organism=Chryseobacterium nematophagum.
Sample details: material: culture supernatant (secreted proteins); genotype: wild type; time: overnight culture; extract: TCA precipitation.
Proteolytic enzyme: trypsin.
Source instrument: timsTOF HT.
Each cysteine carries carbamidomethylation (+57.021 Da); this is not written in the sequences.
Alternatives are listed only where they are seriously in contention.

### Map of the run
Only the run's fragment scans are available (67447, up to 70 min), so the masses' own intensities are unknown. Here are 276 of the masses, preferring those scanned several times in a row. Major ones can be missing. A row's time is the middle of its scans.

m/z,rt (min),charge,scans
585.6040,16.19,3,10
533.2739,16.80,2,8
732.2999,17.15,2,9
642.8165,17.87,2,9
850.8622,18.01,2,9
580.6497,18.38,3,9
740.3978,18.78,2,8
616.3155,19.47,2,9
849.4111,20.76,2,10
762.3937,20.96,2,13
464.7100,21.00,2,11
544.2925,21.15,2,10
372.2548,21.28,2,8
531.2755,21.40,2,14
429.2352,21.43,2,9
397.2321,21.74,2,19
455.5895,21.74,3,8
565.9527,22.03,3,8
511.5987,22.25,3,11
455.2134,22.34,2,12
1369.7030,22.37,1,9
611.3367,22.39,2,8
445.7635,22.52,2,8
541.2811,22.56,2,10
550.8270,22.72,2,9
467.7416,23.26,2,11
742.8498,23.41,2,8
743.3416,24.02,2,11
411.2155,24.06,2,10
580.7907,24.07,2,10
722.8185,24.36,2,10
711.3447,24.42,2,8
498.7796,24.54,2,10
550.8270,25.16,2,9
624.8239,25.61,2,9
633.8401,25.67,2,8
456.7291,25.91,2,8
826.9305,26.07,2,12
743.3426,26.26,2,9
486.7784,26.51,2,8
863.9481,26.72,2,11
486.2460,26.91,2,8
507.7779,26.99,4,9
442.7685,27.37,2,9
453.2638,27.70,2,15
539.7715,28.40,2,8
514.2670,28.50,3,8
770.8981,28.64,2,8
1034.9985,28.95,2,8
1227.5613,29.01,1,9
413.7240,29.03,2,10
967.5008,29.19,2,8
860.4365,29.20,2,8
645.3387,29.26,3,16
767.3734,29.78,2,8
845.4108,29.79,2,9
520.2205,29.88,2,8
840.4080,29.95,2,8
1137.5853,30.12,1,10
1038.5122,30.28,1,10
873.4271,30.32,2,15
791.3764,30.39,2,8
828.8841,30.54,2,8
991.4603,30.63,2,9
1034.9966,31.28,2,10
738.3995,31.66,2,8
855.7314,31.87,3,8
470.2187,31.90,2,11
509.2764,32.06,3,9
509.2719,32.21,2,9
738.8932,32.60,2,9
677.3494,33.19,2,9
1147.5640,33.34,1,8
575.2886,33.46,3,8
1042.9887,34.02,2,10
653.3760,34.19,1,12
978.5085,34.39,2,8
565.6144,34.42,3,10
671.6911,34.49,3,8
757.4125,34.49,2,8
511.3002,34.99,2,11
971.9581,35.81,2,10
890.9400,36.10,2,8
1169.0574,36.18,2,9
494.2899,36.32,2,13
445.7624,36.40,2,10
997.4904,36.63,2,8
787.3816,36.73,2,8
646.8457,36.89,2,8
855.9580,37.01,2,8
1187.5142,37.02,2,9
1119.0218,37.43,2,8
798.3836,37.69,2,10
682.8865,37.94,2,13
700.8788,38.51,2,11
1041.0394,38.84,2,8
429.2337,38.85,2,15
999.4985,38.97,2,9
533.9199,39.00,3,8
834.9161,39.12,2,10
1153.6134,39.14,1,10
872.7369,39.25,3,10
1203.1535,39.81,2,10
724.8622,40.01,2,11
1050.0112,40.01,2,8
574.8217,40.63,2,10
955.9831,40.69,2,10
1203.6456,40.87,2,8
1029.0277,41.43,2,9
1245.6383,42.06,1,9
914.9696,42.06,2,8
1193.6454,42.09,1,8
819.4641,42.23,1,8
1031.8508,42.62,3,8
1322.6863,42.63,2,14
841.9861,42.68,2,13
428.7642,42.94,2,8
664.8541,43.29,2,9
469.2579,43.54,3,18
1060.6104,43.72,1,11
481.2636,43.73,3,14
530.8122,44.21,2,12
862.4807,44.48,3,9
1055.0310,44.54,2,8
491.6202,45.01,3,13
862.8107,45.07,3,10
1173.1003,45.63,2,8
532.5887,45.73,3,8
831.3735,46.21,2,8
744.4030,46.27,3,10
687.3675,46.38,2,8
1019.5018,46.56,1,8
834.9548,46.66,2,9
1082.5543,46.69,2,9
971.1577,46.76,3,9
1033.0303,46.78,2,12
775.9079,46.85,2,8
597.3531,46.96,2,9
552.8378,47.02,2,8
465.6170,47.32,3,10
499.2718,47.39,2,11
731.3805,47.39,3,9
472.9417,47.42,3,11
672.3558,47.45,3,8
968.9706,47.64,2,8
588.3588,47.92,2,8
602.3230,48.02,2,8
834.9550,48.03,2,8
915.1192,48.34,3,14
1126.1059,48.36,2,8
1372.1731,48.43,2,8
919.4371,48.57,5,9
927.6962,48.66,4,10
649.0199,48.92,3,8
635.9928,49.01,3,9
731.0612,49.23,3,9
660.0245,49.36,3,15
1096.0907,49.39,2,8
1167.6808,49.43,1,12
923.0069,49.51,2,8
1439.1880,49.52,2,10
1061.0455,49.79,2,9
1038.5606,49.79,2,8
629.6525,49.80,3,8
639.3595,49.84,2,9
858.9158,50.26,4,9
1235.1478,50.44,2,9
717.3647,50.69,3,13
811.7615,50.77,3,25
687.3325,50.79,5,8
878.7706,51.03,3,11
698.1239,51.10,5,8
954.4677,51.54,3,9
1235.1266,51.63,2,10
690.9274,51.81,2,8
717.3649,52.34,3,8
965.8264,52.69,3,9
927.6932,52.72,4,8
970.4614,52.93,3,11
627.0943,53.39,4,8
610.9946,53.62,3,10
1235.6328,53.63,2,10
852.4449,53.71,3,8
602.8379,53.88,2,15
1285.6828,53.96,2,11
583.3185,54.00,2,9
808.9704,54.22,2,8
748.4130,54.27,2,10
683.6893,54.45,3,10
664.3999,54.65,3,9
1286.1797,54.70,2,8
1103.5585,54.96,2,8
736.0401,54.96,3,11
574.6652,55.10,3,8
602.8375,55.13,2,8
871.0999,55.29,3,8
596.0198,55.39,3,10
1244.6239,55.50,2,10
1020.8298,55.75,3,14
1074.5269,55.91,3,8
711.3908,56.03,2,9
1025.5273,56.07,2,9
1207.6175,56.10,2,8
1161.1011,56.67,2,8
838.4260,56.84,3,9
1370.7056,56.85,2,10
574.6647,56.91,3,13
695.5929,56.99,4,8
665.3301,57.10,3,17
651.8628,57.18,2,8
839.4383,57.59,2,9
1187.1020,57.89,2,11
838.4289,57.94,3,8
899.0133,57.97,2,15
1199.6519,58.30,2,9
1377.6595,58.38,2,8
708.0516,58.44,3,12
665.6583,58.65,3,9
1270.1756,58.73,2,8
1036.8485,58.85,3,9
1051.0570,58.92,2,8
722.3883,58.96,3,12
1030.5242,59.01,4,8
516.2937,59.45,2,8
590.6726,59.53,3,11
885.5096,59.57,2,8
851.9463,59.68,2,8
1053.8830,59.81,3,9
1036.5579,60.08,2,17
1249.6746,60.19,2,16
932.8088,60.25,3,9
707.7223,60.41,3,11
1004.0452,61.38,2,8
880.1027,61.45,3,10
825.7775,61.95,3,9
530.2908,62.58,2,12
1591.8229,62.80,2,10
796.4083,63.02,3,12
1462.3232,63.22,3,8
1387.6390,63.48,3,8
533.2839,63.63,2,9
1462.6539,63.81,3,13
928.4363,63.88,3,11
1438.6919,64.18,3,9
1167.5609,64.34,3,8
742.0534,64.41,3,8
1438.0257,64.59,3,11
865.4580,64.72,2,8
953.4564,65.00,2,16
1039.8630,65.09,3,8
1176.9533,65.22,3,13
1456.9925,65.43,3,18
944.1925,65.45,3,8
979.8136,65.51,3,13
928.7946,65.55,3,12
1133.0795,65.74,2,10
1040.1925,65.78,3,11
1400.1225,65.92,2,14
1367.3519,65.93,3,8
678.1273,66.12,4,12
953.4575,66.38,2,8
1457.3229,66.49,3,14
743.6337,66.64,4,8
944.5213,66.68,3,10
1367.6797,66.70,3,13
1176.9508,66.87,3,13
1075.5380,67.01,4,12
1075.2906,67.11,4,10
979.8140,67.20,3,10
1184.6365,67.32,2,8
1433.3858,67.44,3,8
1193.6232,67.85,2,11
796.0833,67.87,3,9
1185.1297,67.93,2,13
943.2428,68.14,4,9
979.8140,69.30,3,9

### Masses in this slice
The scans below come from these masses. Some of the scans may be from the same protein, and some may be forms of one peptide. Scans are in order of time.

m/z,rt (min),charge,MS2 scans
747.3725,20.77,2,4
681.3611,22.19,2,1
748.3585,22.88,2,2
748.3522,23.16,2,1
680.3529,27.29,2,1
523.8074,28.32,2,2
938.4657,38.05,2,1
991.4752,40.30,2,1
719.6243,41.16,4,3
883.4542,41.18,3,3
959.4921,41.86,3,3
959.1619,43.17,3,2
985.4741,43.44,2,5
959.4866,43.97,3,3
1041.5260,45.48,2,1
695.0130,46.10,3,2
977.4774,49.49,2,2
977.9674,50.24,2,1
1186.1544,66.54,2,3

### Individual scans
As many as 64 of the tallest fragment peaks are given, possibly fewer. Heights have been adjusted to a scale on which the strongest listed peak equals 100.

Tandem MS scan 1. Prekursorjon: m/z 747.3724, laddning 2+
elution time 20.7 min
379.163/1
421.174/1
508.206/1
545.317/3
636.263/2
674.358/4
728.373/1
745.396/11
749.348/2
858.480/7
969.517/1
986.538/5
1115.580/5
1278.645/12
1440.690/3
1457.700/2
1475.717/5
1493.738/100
Candidate sequences:
#1 SQYEQLAEQNRK (confidence 99%)
Peak identities: 545.32 is y4+ | 674.36 is y5+ | 745.40 is y6+ | 858.48 is y7+ | 986.54 is y8+ | 1115.58 is y9+ | 1278.65 is y10+ | 379.16 is b3+ | 508.21 is b4+ | 636.26 is b5+ | 749.35 is b6+ | 728.37 is y6-NH3+ | 969.52 is y8-NH3+ | 1493.74 is precursor+ | 421.17 is int(QYE)

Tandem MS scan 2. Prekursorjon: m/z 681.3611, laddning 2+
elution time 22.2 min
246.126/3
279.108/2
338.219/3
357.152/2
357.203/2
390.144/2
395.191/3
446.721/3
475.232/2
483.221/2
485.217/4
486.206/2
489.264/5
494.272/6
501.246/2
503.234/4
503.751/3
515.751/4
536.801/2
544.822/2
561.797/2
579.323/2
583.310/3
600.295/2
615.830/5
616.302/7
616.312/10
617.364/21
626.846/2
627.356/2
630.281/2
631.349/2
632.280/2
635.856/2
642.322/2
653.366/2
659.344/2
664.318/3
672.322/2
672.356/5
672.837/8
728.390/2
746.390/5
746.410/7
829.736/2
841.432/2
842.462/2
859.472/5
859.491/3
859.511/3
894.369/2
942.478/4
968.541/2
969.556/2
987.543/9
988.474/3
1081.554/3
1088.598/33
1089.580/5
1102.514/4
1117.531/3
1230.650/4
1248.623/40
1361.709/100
Candidate sequences:
#1 ICTQIEKDQVK (confidence 99%)
Peak identities: 489.26 is y4+ | 617.36 is y5+ | 746.41 is y6+ | 859.49 is y7+ | 987.54 is y8+ | 494.27 is y8++ | 1088.60 is y9+ | 1248.62 is y10+ | 503.23 is b4+ | 616.31 is b5+ | 988.47 is b8+ | 728.39 is y6-H2O+ | 842.46 is y7-NH3+ | 616.30 is y10-NH3++ | 357.15 is b3-H2O+ | 485.22 is b4-H2O+ | 486.21 is b4-NH3+ | 246.13 is a2+ | 475.23 is a4+ | 672.36 is precursor-H2O++ | 672.84 is precursor-NH3++ | 1361.71 is precursor+ | 390.14 is int(CTQ)

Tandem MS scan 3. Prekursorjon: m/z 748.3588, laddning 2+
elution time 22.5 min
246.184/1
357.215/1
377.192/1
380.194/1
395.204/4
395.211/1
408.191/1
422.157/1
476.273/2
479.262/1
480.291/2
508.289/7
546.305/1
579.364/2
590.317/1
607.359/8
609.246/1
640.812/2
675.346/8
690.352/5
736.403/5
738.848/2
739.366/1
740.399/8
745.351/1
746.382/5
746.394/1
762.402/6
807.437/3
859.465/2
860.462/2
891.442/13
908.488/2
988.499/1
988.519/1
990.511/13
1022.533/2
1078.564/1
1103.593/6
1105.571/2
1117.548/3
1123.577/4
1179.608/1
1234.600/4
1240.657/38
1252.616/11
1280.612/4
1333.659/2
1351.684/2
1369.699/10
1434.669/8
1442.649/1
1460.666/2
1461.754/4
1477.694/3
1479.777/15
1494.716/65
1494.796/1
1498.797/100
Against scan 1, this peptide measures about 1.97 Da heavier. Moved by the same mass: scan 1's y8+ to 988.50, y9+ to 1117.55, y10+ to 1280.61.
Candidate sequences:
#1 SQYEQ(deam)LAEQ(deam)NRK (confidence 55%)
#2 SQYEQ(deam)LAEQN(deam)RK (confidence 25%)
These differ only in where the modification sits.
Peak identities for the leading candidate: 546.31 is y4+ | 675.35 is y5+ | 746.38 is y6+ | 859.47 is y7+ | 988.50 is y8+ | 1117.55 is y9+ | 1280.61 is y10+ | 640.81 is y10++ | 860.46 is y7+ isotope

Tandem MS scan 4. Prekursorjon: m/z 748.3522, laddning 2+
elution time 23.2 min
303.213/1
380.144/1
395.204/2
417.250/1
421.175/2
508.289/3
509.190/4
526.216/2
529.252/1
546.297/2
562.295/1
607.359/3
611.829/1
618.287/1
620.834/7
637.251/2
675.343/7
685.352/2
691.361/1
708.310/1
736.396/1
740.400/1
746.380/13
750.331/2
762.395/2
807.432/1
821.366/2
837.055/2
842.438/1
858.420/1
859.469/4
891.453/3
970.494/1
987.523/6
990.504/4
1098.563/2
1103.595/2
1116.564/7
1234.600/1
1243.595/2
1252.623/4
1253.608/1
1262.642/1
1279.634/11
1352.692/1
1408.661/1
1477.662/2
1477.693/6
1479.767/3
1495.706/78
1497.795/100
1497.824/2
Candidate sequences:
#1 SQ(deam)YEQLAEQ(deam)NRK (confidence 80%)
#2 SQ(deam)YEQLAEQN(deam)RK (confidence 20%)
These differ only in where the modification sits.
Peak identities for the leading candidate: 303.21 is y2+ | 417.25 is y3+ | 546.30 is y4+ | 675.34 is y5+ | 746.38 is y6+ | 859.47 is y7+ | 987.52 is y8+ | 1116.56 is y9+ | 1279.63 is y10+ | 1408.66 is y11+ | 380.14 is b3+ | 509.19 is b4+ | 637.25 is b5+ | 750.33 is b6+ | 821.37 is b7+ | 842.44 is y7-NH3+ | 970.49 is y8-NH3+ | 1098.56 is y9-H2O+ | 1495.71 is precursor+ | 421.18 is int(YEQ)

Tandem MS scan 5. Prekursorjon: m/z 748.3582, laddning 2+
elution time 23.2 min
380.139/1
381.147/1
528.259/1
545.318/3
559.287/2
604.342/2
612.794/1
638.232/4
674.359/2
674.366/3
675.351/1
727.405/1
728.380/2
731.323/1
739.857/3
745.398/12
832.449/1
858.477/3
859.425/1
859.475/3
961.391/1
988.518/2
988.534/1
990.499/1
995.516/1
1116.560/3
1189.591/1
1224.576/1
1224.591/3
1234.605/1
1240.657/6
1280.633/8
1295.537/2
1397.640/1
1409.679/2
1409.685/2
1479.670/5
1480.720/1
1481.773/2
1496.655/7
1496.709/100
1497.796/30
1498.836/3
Compared with scan 1, the neutral mass is about 1.97 Da heavier. Recurring here: scan 1's y4+, y5+, y6+ and y7+. Shifted by that mass: that scan's b5+ to 638.23.
Candidate sequences:
#1 SQ(deam)YEQ(deam)LAEQNRK (confidence 55%)
Peak identities: 545.32 is y4+ | 674.36 is y5+ | 745.40 is y6+ | 858.48 is y7+ | 1116.56 is y9+ | 380.14 is b3+ | 638.23 is b5+ | 728.38 is y6-NH3+ | 859.48 is y7+ isotope

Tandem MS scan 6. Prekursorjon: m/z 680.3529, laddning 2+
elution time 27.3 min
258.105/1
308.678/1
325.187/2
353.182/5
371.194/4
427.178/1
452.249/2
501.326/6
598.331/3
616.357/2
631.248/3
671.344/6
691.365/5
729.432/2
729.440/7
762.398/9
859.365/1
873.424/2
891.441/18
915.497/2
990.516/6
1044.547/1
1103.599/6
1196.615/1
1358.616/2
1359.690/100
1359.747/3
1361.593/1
Candidate sequences:
#1 Q(deam)SVEADIN(deam)GLRR (confidence 70%)
#2 QSVEADIN(deam)GLRR with an M+1 precursor (confidence 5%)
The extra dalton could be deamidation or an isotope peak.
Peak identities for the leading candidate: 501.33 is y4+ | 616.36 is y5+ | 729.44 is y6+ | 915.50 is y8+ | 1044.55 is y9+ | 631.25 is b6+ | 859.37 is b8+ | 427.18 is b4-H2O+ | 671.34 is precursor-H2O++ | 1359.69 is precursor+

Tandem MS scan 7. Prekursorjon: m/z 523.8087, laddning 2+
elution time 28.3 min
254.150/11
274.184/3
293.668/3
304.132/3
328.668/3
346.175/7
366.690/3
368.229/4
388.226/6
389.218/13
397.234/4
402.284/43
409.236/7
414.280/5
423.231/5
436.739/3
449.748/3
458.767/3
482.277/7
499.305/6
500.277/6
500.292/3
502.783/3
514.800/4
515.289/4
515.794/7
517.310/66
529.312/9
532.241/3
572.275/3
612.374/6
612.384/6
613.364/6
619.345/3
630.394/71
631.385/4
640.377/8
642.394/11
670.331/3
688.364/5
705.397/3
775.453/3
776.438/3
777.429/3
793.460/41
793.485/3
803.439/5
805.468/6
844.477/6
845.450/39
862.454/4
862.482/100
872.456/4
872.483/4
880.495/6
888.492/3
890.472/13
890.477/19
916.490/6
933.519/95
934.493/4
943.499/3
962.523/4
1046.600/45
Candidate sequences:
#1 LAS(-h2o)YLDKVR (confidence 90%)
Peak identities: 274.18 is y2+ | 402.28 is y3+ | 517.31 is y4+ | 630.39 is y5+ | 793.46 is y6+ | 397.23 is y6++ | 862.48 is y7+ | 933.52 is y8+ | 254.15 is b3+ | 872.48 is b8+ | 499.31 is y4-H2O+ | 500.28 is y4-NH3+ | 612.38 is y5-H2O+ | 613.36 is y5-NH3+ | 775.45 is y6-H2O+ | 776.44 is y6-NH3+ | 388.23 is y6-H2O++ | 844.48 is y7-H2O+ | 845.45 is y7-NH3+ | 423.23 is y7-NH3++ | 916.49 is y8-NH3+ | 514.80 is precursor-H2O++ | 515.29 is precursor-NH3++ | 1046.60 is precursor+ | 304.13 is int(AS(-h2o)Y) | 346.18 is int(S(-h2o)YL)

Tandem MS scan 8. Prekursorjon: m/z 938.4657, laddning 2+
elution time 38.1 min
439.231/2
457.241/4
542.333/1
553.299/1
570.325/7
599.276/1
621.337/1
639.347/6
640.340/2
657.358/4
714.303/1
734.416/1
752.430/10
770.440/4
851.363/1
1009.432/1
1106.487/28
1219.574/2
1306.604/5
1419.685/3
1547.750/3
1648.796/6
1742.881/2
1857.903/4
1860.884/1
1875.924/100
Candidate sequences:
#1 NITQISIPGTHDSGALHD (confidence 99%)
Peak identities: 599.28 is y6+ | 714.30 is y7+ | 851.36 is y8+ | 1009.43 is y10+ | 1106.49 is y11+ | 1219.57 is y12+ | 1306.60 is y13+ | 1419.69 is y14+ | 1547.75 is y15+ | 1648.80 is y16+ | 457.24 is b4+ | 570.33 is b5+ | 657.36 is b6+ | 770.44 is b7+ | 1742.88 is b17+ | 439.23 is b4-H2O+ | 553.30 is b5-NH3+ | 639.35 is b6-H2O+ | 752.43 is b7-H2O+ | 542.33 is a5+ | 1875.92 is precursor+

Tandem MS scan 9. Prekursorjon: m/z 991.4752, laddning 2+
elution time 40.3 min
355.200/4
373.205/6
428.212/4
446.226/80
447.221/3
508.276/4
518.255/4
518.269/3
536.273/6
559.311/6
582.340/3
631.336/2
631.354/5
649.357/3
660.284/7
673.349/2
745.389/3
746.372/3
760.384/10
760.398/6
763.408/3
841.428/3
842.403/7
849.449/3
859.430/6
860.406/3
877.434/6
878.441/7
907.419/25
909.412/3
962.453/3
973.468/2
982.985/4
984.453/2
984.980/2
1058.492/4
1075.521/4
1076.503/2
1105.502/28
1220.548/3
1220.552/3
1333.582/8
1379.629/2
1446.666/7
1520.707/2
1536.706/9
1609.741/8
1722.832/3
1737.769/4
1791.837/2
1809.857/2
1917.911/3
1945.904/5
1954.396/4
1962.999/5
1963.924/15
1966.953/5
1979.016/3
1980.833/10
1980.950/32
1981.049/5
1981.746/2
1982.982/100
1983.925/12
Candidate sequences: not identified

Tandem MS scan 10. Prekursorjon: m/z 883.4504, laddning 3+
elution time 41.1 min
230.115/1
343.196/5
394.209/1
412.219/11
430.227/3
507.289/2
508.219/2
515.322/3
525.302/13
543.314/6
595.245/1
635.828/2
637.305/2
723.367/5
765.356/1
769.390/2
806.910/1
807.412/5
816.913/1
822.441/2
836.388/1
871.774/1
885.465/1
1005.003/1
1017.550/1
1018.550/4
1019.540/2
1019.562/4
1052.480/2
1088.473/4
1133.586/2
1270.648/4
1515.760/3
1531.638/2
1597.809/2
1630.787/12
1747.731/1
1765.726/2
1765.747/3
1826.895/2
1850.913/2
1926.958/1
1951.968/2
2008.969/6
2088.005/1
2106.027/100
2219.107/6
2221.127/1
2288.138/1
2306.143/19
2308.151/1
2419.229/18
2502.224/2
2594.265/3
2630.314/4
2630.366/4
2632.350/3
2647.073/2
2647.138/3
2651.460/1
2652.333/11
Candidate sequences:
#1 TQISIPGTHDSGALHDPVVGPSYTAK (confidence 99%)
Peak identities: 723.37 is y7+ | 822.44 is y8+ | 1018.55 is y10+ | 1133.59 is y11+ | 1270.65 is y12+ | 635.83 is y12++ | 1850.91 is y18+ | 1951.97 is y19+ | 2008.97 is y20+ | 1005.00 is y20++ | 2106.03 is y21+ | 2219.11 is y22+ | 2306.14 is y23+ | 769.39 is y23+++ | 2419.23 is y24+ | 230.12 is b2+ | 343.20 is b3+ | 430.23 is b4+ | 543.31 is b5+ | 1515.76 is b15+ | 1630.79 is b16+ | 1826.90 is b18+ | 2502.22 is b25+ | 2088.01 is y21-H2O+ | 2288.14 is y23-H2O+ | 412.22 is b4-H2O+ | 525.30 is b5-H2O+ | 515.32 is a5+ | 508.22 is int(PGTHD) | 595.25 is int(PGTHDS) | 1019.56 is y10+ isotope

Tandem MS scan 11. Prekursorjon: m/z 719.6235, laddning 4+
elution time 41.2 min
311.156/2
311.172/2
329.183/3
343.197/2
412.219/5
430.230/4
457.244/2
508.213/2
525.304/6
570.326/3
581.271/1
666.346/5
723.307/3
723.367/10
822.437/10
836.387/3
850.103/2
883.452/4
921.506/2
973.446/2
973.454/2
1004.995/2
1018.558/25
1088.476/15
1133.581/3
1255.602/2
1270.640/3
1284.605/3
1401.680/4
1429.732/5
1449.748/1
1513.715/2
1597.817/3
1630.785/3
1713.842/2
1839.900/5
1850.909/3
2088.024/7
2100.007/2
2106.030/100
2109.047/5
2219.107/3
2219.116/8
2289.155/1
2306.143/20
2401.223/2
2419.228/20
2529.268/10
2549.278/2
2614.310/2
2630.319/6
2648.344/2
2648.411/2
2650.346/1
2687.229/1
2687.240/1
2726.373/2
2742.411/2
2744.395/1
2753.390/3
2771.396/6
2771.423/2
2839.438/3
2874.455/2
Relative to scan 10, the neutral mass is about 227.14 Da heavier. Recurring here: scan 10's y11+, y12+, y18+, y20++, y21+, y22+, y23+ and y24+. Moved by the same mass: scan 10's b2+ to 457.24 (b4+ here), b3+ to 570.33 (b5+ here).
Candidate sequences:
#1 NITQISIPGTHDSGALHDPVVGPSYTAK (confidence 99%)
Peak identities: 666.35 is y6+ | 723.37 is y7+ | 822.44 is y8+ | 921.51 is y9+ | 1018.56 is y10+ | 1133.58 is y11+ | 1270.64 is y12+ | 1713.84 is y17+ | 1850.91 is y18+ | 1005.00 is y20++ | 2106.03 is y21+ | 2219.11 is y22+ | 2306.14 is y23+ | 2419.23 is y24+ | 2648.34 is y26+ | 883.45 is y26+++ | 329.18 is b3+ | 457.24 is b4+ | 570.33 is b5+ | 2088.02 is y21-H2O+ | 2401.22 is y24-H2O+ | 2529.27 is y25-H2O+ | 2630.32 is y26-H2O+ | 2744.40 is y27-NH3+ | 311.17 is b3-H2O+ | 1839.90 is b18-H2O+ | 2289.16 is b23-H2O+ | 343.20 is int(ITQ) | 430.23 is int(TQIS) | 508.21 is int(PGTHD)

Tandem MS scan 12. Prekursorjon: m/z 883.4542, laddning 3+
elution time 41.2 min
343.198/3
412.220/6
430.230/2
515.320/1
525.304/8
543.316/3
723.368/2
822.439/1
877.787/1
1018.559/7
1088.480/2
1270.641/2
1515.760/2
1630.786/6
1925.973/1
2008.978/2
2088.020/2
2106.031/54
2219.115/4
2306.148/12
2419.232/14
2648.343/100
Same precursor as scan 10 and at about the same time. Shared peaks include scan 10's y8+, y10+, y12+, y20+, y21+, y22+, y23+ and y24+.
Candidate sequences:
#1 TQISIPGTHDSGALHDPVVGPSYTAK (confidence 90%)
Peak identities: 723.37 is y7+ | 822.44 is y8+ | 1018.56 is y10+ | 1270.64 is y12+ | 2008.98 is y20+ | 2106.03 is y21+ | 2219.12 is y22+ | 2306.15 is y23+ | 2419.23 is y24+ | 343.20 is b3+ | 430.23 is b4+ | 543.32 is b5+ | 1515.76 is b15+ | 1630.79 is b16+ | 1925.97 is b19+ | 2088.02 is y21-H2O+ | 412.22 is b4-H2O+ | 525.30 is b5-H2O+ | 515.32 is a5+ | 2648.34 is precursor+

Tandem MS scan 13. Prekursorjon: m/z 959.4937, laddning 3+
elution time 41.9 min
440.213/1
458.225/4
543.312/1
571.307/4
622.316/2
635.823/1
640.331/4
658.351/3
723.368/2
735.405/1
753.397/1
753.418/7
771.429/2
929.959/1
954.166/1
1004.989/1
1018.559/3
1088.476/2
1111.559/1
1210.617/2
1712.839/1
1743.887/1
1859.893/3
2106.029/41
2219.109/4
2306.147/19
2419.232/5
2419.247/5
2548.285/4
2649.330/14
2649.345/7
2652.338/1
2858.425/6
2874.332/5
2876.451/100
Relative to scan 11, this peptide measures about 0.99 Da heavier. Shared peaks include scan 11's y7+, y10+, y20++, y21+, y22+, y23+ and y24+. Moved by the same mass: that scan's b5+ to 571.31, y26+ to 2649.33.
Candidate sequences:
#1 NITQ(deam)ISIPGTHDSGALHDPVVGPSYTAK (confidence 75%)
#2 N(deam)ITQISIPGTHDSGALHDPVVGPSYTAK (confidence 15%)
These differ only in where the modification sits.
Peak identities for the leading candidate: 723.37 is y7+ | 1018.56 is y10+ | 635.82 is y12++ | 1004.99 is y20++ | 2106.03 is y21+ | 2219.11 is y22+ | 2306.15 is y23+ | 2419.23 is y24+ | 2548.29 is y25+ | 2649.33 is y26+ | 458.23 is b4+ | 571.31 is b5+ | 658.35 is b6+ | 771.43 is b7+ | 1743.89 is b17+ | 929.96 is b18++ | 440.21 is b4-H2O+ | 640.33 is b6-H2O+ | 753.42 is b7-H2O+ | 543.31 is a5+ | 2876.45 is precursor+

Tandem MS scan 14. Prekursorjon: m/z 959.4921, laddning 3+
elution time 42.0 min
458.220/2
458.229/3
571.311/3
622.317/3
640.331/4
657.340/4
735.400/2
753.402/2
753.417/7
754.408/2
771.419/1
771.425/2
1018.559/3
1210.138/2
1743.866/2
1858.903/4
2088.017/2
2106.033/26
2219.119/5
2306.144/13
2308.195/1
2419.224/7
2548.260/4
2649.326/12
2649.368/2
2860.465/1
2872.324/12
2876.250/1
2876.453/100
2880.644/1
Relative to scan 11, the neutral mass is about 0.99 Da heavier. Shared peaks include scan 11's y10+, y21+, y22+, y23+ and y24+. Moved by the same mass: that scan's b5+ to 571.31, y26+ to 2649.33.
Candidate sequences:
#1 NITQ(deam)ISIPGTHDSGALHDPVVGPSYTAK (confidence 70%)
#2 N(deam)ITQISIPGTHDSGALHDPVVGPSYTAK (confidence 20%)
These differ only in where the modification sits.
Peak identities for the leading candidate: 1018.56 is y10+ | 2106.03 is y21+ | 2219.12 is y22+ | 2306.14 is y23+ | 2419.22 is y24+ | 1210.14 is y24++ | 2548.26 is y25+ | 2649.33 is y26+ | 458.22 is b4+ | 571.31 is b5+ | 771.43 is b7+ | 1743.87 is b17+ | 1858.90 is b18+ | 2308.20 is b23+ | 2088.02 is y21-H2O+ | 640.33 is b6-H2O+ | 753.42 is b7-H2O+ | 754.41 is b7-NH3+ | 2876.45 is precursor+

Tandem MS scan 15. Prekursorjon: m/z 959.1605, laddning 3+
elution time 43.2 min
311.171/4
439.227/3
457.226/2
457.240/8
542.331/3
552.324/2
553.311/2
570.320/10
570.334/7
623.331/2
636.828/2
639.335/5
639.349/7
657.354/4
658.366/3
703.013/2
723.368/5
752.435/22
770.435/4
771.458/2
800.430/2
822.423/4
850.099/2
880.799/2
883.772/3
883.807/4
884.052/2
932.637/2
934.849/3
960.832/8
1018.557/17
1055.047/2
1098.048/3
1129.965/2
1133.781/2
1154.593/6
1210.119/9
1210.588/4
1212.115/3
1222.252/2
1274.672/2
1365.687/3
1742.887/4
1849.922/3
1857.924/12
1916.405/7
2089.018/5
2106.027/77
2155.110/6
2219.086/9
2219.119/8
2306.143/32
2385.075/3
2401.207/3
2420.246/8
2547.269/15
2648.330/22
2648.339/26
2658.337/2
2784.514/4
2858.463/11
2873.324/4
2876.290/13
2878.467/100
The same neutral mass as scan 11, in a different charge state, but 2 min later. Recurring here: scan 11's b5+, y7+, y8+, y10+, y21+, y22+, y23+ and y26+.
Candidate sequences:
#1 NITQISIPGTHDSGALHDPVVGPSYTAK (confidence 90%)
Peak identities: 723.37 is y7+ | 822.42 is y8+ | 1018.56 is y10+ | 2106.03 is y21+ | 2219.12 is y22+ | 2306.14 is y23+ | 1210.12 is y24++ | 2547.27 is y25+ | 2648.33 is y26+ | 457.24 is b4+ | 570.32 is b5+ | 657.35 is b6+ | 770.44 is b7+ | 639.34 is b12++ | 1742.89 is b17+ | 1857.92 is b18+ | 2658.34 is b26+ | 2089.02 is y21-NH3+ | 2401.21 is y24-H2O+ | 311.17 is b3-H2O+ | 439.23 is b4-H2O+ | 552.32 is b5-H2O+ | 639.35 is b6-H2O+ | 752.44 is b7-H2O+ | 542.33 is a5+

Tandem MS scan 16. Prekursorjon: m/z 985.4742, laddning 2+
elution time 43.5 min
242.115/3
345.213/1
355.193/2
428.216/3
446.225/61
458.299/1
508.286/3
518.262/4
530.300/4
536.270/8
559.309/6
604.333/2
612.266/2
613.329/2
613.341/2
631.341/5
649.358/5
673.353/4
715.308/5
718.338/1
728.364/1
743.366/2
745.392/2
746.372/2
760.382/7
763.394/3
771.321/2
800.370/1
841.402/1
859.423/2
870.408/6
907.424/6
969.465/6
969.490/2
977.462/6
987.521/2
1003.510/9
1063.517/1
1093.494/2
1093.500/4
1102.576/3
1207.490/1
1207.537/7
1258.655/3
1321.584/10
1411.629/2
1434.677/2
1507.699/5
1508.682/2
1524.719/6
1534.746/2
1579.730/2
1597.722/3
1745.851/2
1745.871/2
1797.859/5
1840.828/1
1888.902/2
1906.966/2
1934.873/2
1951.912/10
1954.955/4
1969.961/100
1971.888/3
Candidate sequences:
#1 ATSIYLNNWM(ox)SNIPDSK (confidence 99%)
Peak identities: 446.23 is y4+ | 559.31 is y5+ | 673.35 is y6+ | 760.38 is y7+ | 907.42 is y8+ | 1093.50 is y9+ | 1207.54 is y10+ | 1321.58 is y11+ | 1434.68 is y12+ | 1597.72 is y13+ | 1797.86 is y15+ | 536.27 is b5+ | 649.36 is b6+ | 763.39 is b7+ | 1063.52 is b9+ | 1411.63 is b12+ | 1524.72 is b13+ | 428.22 is y4-H2O+ | 743.37 is y7-NH3+ | 1579.73 is y13-H2O+ | 242.12 is b3-H2O+ | 355.19 is b4-H2O+ | 518.26 is b5-H2O+ | 631.34 is b6-H2O+ | 745.39 is b7-H2O+ | 746.37 is b7-NH3+ | 859.42 is b8-H2O+ | 1507.70 is b13-NH3+

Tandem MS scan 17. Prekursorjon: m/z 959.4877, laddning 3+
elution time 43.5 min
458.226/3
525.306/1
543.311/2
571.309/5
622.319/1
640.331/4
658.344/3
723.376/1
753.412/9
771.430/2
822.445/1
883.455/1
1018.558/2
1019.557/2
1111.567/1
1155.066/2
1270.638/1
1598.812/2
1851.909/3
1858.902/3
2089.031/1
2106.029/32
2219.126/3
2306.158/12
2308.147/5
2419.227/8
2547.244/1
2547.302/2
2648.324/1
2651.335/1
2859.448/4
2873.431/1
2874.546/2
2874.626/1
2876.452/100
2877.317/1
Relative to scan 11, the neutral mass is about 0.98 Da heavier. Shared peaks include scan 11's y10+, y12+, y21+, y22+, y23+, y24+, y26+ and y26+++. Moved by the same mass: scan 11's b4+ to 458.23, b5+ to 571.31.
Candidate sequences:
#1 N(deam)ITQISIPGTHDSGALHDPVVGPSYTAK (confidence 55%)
#2 NITQ(deam)ISIPGTHDSGALHDPVVGPSYTAK (confidence 35%)
These differ only in where the modification sits.
Peak identities for the leading candidate: 723.38 is y7+ | 822.45 is y8+ | 1018.56 is y10+ | 1270.64 is y12+ | 1598.81 is y16+ | 2106.03 is y21+ | 2219.13 is y22+ | 2306.16 is y23+ | 2419.23 is y24+ | 2547.30 is y25+ | 2648.32 is y26+ | 883.46 is y26+++ | 458.23 is b4+ | 571.31 is b5+ | 658.34 is b6+ | 771.43 is b7+ | 1858.90 is b18+ | 2308.15 is b23+ | 2089.03 is y21-NH3+ | 640.33 is b6-H2O+ | 753.41 is b7-H2O+ | 2876.45 is precursor+ | 1019.56 is y10+ isotope

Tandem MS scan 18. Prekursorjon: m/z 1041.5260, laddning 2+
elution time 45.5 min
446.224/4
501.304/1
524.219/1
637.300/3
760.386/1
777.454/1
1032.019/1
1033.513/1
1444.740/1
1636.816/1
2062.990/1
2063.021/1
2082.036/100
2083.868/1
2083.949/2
Against scan 16, this peptide measures about 112.10 Da heavier. Recurring here: scan 16's y4+ and y7+. Moved by the same mass: scan 16's b13+ to 1636.82 (b14+ here).
Candidate sequences:
#1 KATSIYLNNWMSNIPDSK (confidence 60%)
Peak identities: 446.22 is y4+ | 760.39 is y7+ | 501.30 is b5+ | 777.45 is b7+ | 1636.82 is b14+ | 2082.04 is precursor+

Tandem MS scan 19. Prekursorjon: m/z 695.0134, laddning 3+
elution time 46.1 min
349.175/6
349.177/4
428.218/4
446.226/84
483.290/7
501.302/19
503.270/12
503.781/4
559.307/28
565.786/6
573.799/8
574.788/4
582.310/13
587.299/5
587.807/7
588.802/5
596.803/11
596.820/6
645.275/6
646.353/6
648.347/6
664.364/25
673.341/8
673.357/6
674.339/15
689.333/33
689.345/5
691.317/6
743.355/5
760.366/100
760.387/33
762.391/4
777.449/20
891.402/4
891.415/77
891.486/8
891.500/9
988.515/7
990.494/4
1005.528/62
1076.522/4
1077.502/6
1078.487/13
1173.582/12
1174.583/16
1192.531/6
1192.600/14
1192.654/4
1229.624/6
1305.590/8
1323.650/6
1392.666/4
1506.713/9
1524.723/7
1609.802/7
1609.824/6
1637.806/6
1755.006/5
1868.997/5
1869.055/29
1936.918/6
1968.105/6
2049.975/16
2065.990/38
Candidate sequences: not identified

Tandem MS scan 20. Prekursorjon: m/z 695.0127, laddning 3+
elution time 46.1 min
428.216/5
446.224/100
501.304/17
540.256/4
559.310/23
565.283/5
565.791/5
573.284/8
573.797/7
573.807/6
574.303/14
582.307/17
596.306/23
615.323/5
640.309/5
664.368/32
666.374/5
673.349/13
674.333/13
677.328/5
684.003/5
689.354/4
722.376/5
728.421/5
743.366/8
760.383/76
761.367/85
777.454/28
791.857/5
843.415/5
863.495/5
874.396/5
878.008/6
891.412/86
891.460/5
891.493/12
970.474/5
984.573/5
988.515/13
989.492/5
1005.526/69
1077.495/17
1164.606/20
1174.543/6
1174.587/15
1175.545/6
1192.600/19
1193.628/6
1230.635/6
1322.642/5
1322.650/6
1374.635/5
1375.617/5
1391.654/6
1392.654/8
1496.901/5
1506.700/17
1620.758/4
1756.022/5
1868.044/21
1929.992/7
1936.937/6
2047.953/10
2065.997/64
Candidate sequences:
#1 KATSIYLNNWMSNIPDSK with an M+1 precursor (confidence 60%)
#2 KATSIYLNN(deam)WMSNIPDSK (confidence 30%)
The extra dalton could be deamidation or an isotope peak.
Peak identities for the leading candidate: 446.22 is y4+ | 559.31 is y5+ | 673.35 is y6+ | 760.38 is y7+ | 891.41 is y8+ | 1077.50 is y9+ | 501.30 is b5+ | 664.37 is b6+ | 777.45 is b7+ | 891.49 is b8+ | 1005.53 is b9+ | 596.31 is b10++ | 1322.65 is b11+ | 428.22 is y4-H2O+ | 743.37 is y7-NH3+ | 874.40 is y8-NH3+ | 1174.54 is y10-NH3+ | 1936.94 is y17-NH3+ | 988.52 is b9-NH3+ | 1174.59 is b10-NH3+ | 1391.65 is b12-H2O+ | 1392.65 is b12-NH3+ | 1506.70 is b13-NH3+ | 863.50 is a8+ | 1175.55 is y10-NH3+ isotope

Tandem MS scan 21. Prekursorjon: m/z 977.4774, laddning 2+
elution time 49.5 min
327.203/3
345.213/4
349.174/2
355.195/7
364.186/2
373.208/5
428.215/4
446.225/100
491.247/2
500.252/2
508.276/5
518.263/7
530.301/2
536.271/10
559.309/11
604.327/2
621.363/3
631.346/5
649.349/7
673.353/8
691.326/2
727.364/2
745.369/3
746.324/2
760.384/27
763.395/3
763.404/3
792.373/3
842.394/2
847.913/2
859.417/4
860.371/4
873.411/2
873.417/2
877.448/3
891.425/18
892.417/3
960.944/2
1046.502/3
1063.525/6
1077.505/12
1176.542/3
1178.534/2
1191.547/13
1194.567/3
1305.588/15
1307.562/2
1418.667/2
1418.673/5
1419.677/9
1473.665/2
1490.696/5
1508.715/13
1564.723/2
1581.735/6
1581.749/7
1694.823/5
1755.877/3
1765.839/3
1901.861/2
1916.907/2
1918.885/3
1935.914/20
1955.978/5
Compared with scan 16, the neutral mass is about 15.99 Da lighter. Recurring here: that scan's b5+, b6+, b7+, b9+, y4+, y5+, y6+ and y7+. Moved by the same mass: scan 16's b13+ to 1508.72, y8+ to 891.43, y9+ to 1077.51, y10+ to 1191.55, y11+ to 1305.59.
Candidate sequences:
#1 ATSIYLNNWMSNIPDSK (confidence 99%)
Peak identities: 349.17 is y3+ | 446.23 is y4+ | 559.31 is y5+ | 673.35 is y6+ | 760.38 is y7+ | 891.43 is y8+ | 1077.51 is y9+ | 1191.55 is y10+ | 1305.59 is y11+ | 1418.67 is y12+ | 1581.74 is y13+ | 1694.82 is y14+ | 847.91 is y14++ | 373.21 is b4+ | 536.27 is b5+ | 649.35 is b6+ | 763.40 is b7+ | 877.45 is b8+ | 1063.53 is b9+ | 1194.57 is b10+ | 1508.72 is b13+ | 428.22 is y4-H2O+ | 873.41 is y8-H2O+ | 1564.72 is y13-NH3+ | 355.20 is b4-H2O+ | 518.26 is b5-H2O+ | 631.35 is b6-H2O+ | 1046.50 is b9-NH3+ | 1176.54 is b10-H2O+ | 345.21 is a4+ | 508.28 is a5+ | 621.36 is a6+ | 364.19 is int(SIY) | 1419.68 is y12+ isotope

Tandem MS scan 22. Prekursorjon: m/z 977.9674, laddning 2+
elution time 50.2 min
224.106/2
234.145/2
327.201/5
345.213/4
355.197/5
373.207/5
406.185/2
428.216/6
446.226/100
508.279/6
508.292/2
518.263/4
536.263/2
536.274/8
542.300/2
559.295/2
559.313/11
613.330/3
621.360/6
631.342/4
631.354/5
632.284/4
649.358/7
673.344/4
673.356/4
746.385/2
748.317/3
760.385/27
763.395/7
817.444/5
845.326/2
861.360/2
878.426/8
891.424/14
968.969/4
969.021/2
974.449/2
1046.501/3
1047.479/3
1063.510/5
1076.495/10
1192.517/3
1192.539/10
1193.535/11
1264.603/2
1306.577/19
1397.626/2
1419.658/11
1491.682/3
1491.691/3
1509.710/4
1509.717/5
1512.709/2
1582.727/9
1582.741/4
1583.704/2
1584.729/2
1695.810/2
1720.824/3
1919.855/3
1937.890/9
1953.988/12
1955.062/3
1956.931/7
Relative to scan 21, this peptide measures about 0.98 Da heavier. The peaks in common include that scan's b5+, b6+, b7+, y4+, y5+, y6+, y7+ and y8+. Shifted by that mass: that scan's b8+ to 878.43, b13+ to 1509.71, y10+ to 1192.54, y11+ to 1306.58, y12+ to 1419.66.
Candidate sequences:
#1 ATSIYLNN(deam)WMSNIPDSK (confidence 98%)
Peak identities: 234.15 is y2+ | 446.23 is y4+ | 559.31 is y5+ | 673.36 is y6+ | 760.39 is y7+ | 891.42 is y8+ | 1192.54 is y10+ | 1306.58 is y11+ | 1419.66 is y12+ | 1582.73 is y13+ | 1695.81 is y14+ | 373.21 is b4+ | 536.27 is b5+ | 649.36 is b6+ | 763.40 is b7+ | 878.43 is b8+ | 1509.71 is b13+ | 428.22 is y4-H2O+ | 355.20 is b4-H2O+ | 518.26 is b5-H2O+ | 631.34 is b6-H2O+ | 1046.50 is b9-H2O+ | 1047.48 is b9-NH3+ | 1491.69 is b13-H2O+ | 345.21 is a4+ | 508.28 is a5+ | 621.36 is a6+ | 968.97 is precursor-H2O++ | 1193.54 is y10+ isotope

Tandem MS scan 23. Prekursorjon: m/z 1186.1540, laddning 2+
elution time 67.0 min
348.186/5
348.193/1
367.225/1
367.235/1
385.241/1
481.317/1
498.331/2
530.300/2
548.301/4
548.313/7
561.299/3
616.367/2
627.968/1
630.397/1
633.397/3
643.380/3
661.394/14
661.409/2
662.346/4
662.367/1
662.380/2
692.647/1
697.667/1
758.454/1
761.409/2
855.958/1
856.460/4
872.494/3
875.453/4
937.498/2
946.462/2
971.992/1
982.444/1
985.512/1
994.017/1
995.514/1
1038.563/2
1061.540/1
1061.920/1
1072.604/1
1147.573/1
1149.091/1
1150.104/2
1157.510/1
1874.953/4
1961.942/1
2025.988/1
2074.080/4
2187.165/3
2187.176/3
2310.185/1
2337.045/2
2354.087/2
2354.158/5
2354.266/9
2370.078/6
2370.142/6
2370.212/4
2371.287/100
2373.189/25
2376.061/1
Candidate sequences:
#1 IAISLYPNPVSDILNVTNVSNK (confidence 99%)
Peak identities: 348.19 is y3+ | 561.30 is y5+ | 662.35 is y6+ | 761.41 is y7+ | 875.45 is y8+ | 855.96 is y16++ | 937.50 is y17++ | 994.02 is y18++ | 2074.08 is y19+ | 2187.17 is y20+ | 385.24 is b4+ | 498.33 is b5+ | 661.39 is b6+ | 758.45 is b7+ | 872.49 is b8+ | 985.51 is y18-NH3++ | 367.24 is b4-H2O+ | 643.38 is b6-H2O+ | 633.40 is a6+ | 2371.29 is precursor+

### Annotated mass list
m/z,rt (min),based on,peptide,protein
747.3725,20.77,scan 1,SQYEQLAEQNRK,"KRT10 of Homo sapiens (or a close relative), a contaminant"
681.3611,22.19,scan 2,ICTQIEKDQVK,U32 family peptidase (A0A3M7TBB5)
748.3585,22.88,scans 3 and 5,SQYEQ(deam)LAEQ(deam)NRK (site uncertain),"KRT10 of Homo sapiens (or a close relative), a contaminant"
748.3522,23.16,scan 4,SQ(deam)YEQLAEQ(deam)NRK (site uncertain),"KRT10 of Homo sapiens (or a close relative), a contaminant"
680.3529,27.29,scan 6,Q(deam)SVEADIN(deam)GLRR (uncertain),"KRT10 of Homo sapiens (or a close relative), a contaminant, if the peptide is right"
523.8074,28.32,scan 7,LAS(-h2o)YLDKVR,"KRT10 of Homo sapiens (or a close relative), a contaminant"
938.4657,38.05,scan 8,NITQISIPGTHDSGALHD,1-phosphatidylinositol phosphodiesterase (A0A3M7LGE2)
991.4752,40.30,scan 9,unknown,-
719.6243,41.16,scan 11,NITQISIPGTHDSGALHDPVVGPSYTAK,1-phosphatidylinositol phosphodiesterase (A0A3M7LGE2)
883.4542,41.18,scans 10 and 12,TQISIPGTHDSGALHDPVVGPSYTAK,1-phosphatidylinositol phosphodiesterase (A0A3M7LGE2)
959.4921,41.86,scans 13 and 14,NITQ(deam)ISIPGTHDSGALHDPVVGPSYTAK (site uncertain),1-phosphatidylinositol phosphodiesterase (A0A3M7LGE2)
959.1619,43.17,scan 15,NITQISIPGTHDSGALHDPVVGPSYTAK,1-phosphatidylinositol phosphodiesterase (A0A3M7LGE2)
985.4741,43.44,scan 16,ATSIYLNNWM(ox)SNIPDSK,1-phosphatidylinositol phosphodiesterase (A0A3M7LGE2)
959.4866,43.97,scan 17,N(deam)ITQISIPGTHDSGALHDPVVGPSYTAK (site uncertain),1-phosphatidylinositol phosphodiesterase (A0A3M7LGE2)
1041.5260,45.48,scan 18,KATSIYLNNWMSNIPDSK (uncertain),"1-phosphatidylinositol phosphodiesterase (A0A3M7LGE2), if the peptide is right"
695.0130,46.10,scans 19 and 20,KATSIYLNNWMSNIPDSK with an M+1 precursor (uncertain),1-phosphatidylinositol phosphodiesterase (A0A3M7LGE2)
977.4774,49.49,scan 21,ATSIYLNNWMSNIPDSK,1-phosphatidylinositol phosphodiesterase (A0A3M7LGE2)
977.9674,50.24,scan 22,ATSIYLNN(deam)WMSNIPDSK,1-phosphatidylinositol phosphodiesterase (A0A3M7LGE2)
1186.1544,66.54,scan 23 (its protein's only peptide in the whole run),IAISLYPNPVSDILNVTNVSNK,T9SS C-terminal target domain-containing protein (A0A3M7L7T5) (rests on one peptide)

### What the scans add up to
- Scans 1, 3, 4 and 7: 2 peptides of Keratin, type I cytoskeletal 10 (KRT10, P13645, Homo sapiens), a common contaminant. These scans cover residues 157-165 and 323-334 of its 584 residues. Scans 5 and 6 may belong here too.
- Scans 8, 10, 11, 12, 13, 14, 15, 16, 17, 20, 21 and 22: 5 peptides of 1-phosphatidylinositol phosphodiesterase (D1632_04085, A0A3M7LGE2). These scans cover residues 42-87 of its 331 residues. Scan 18 may belong here too.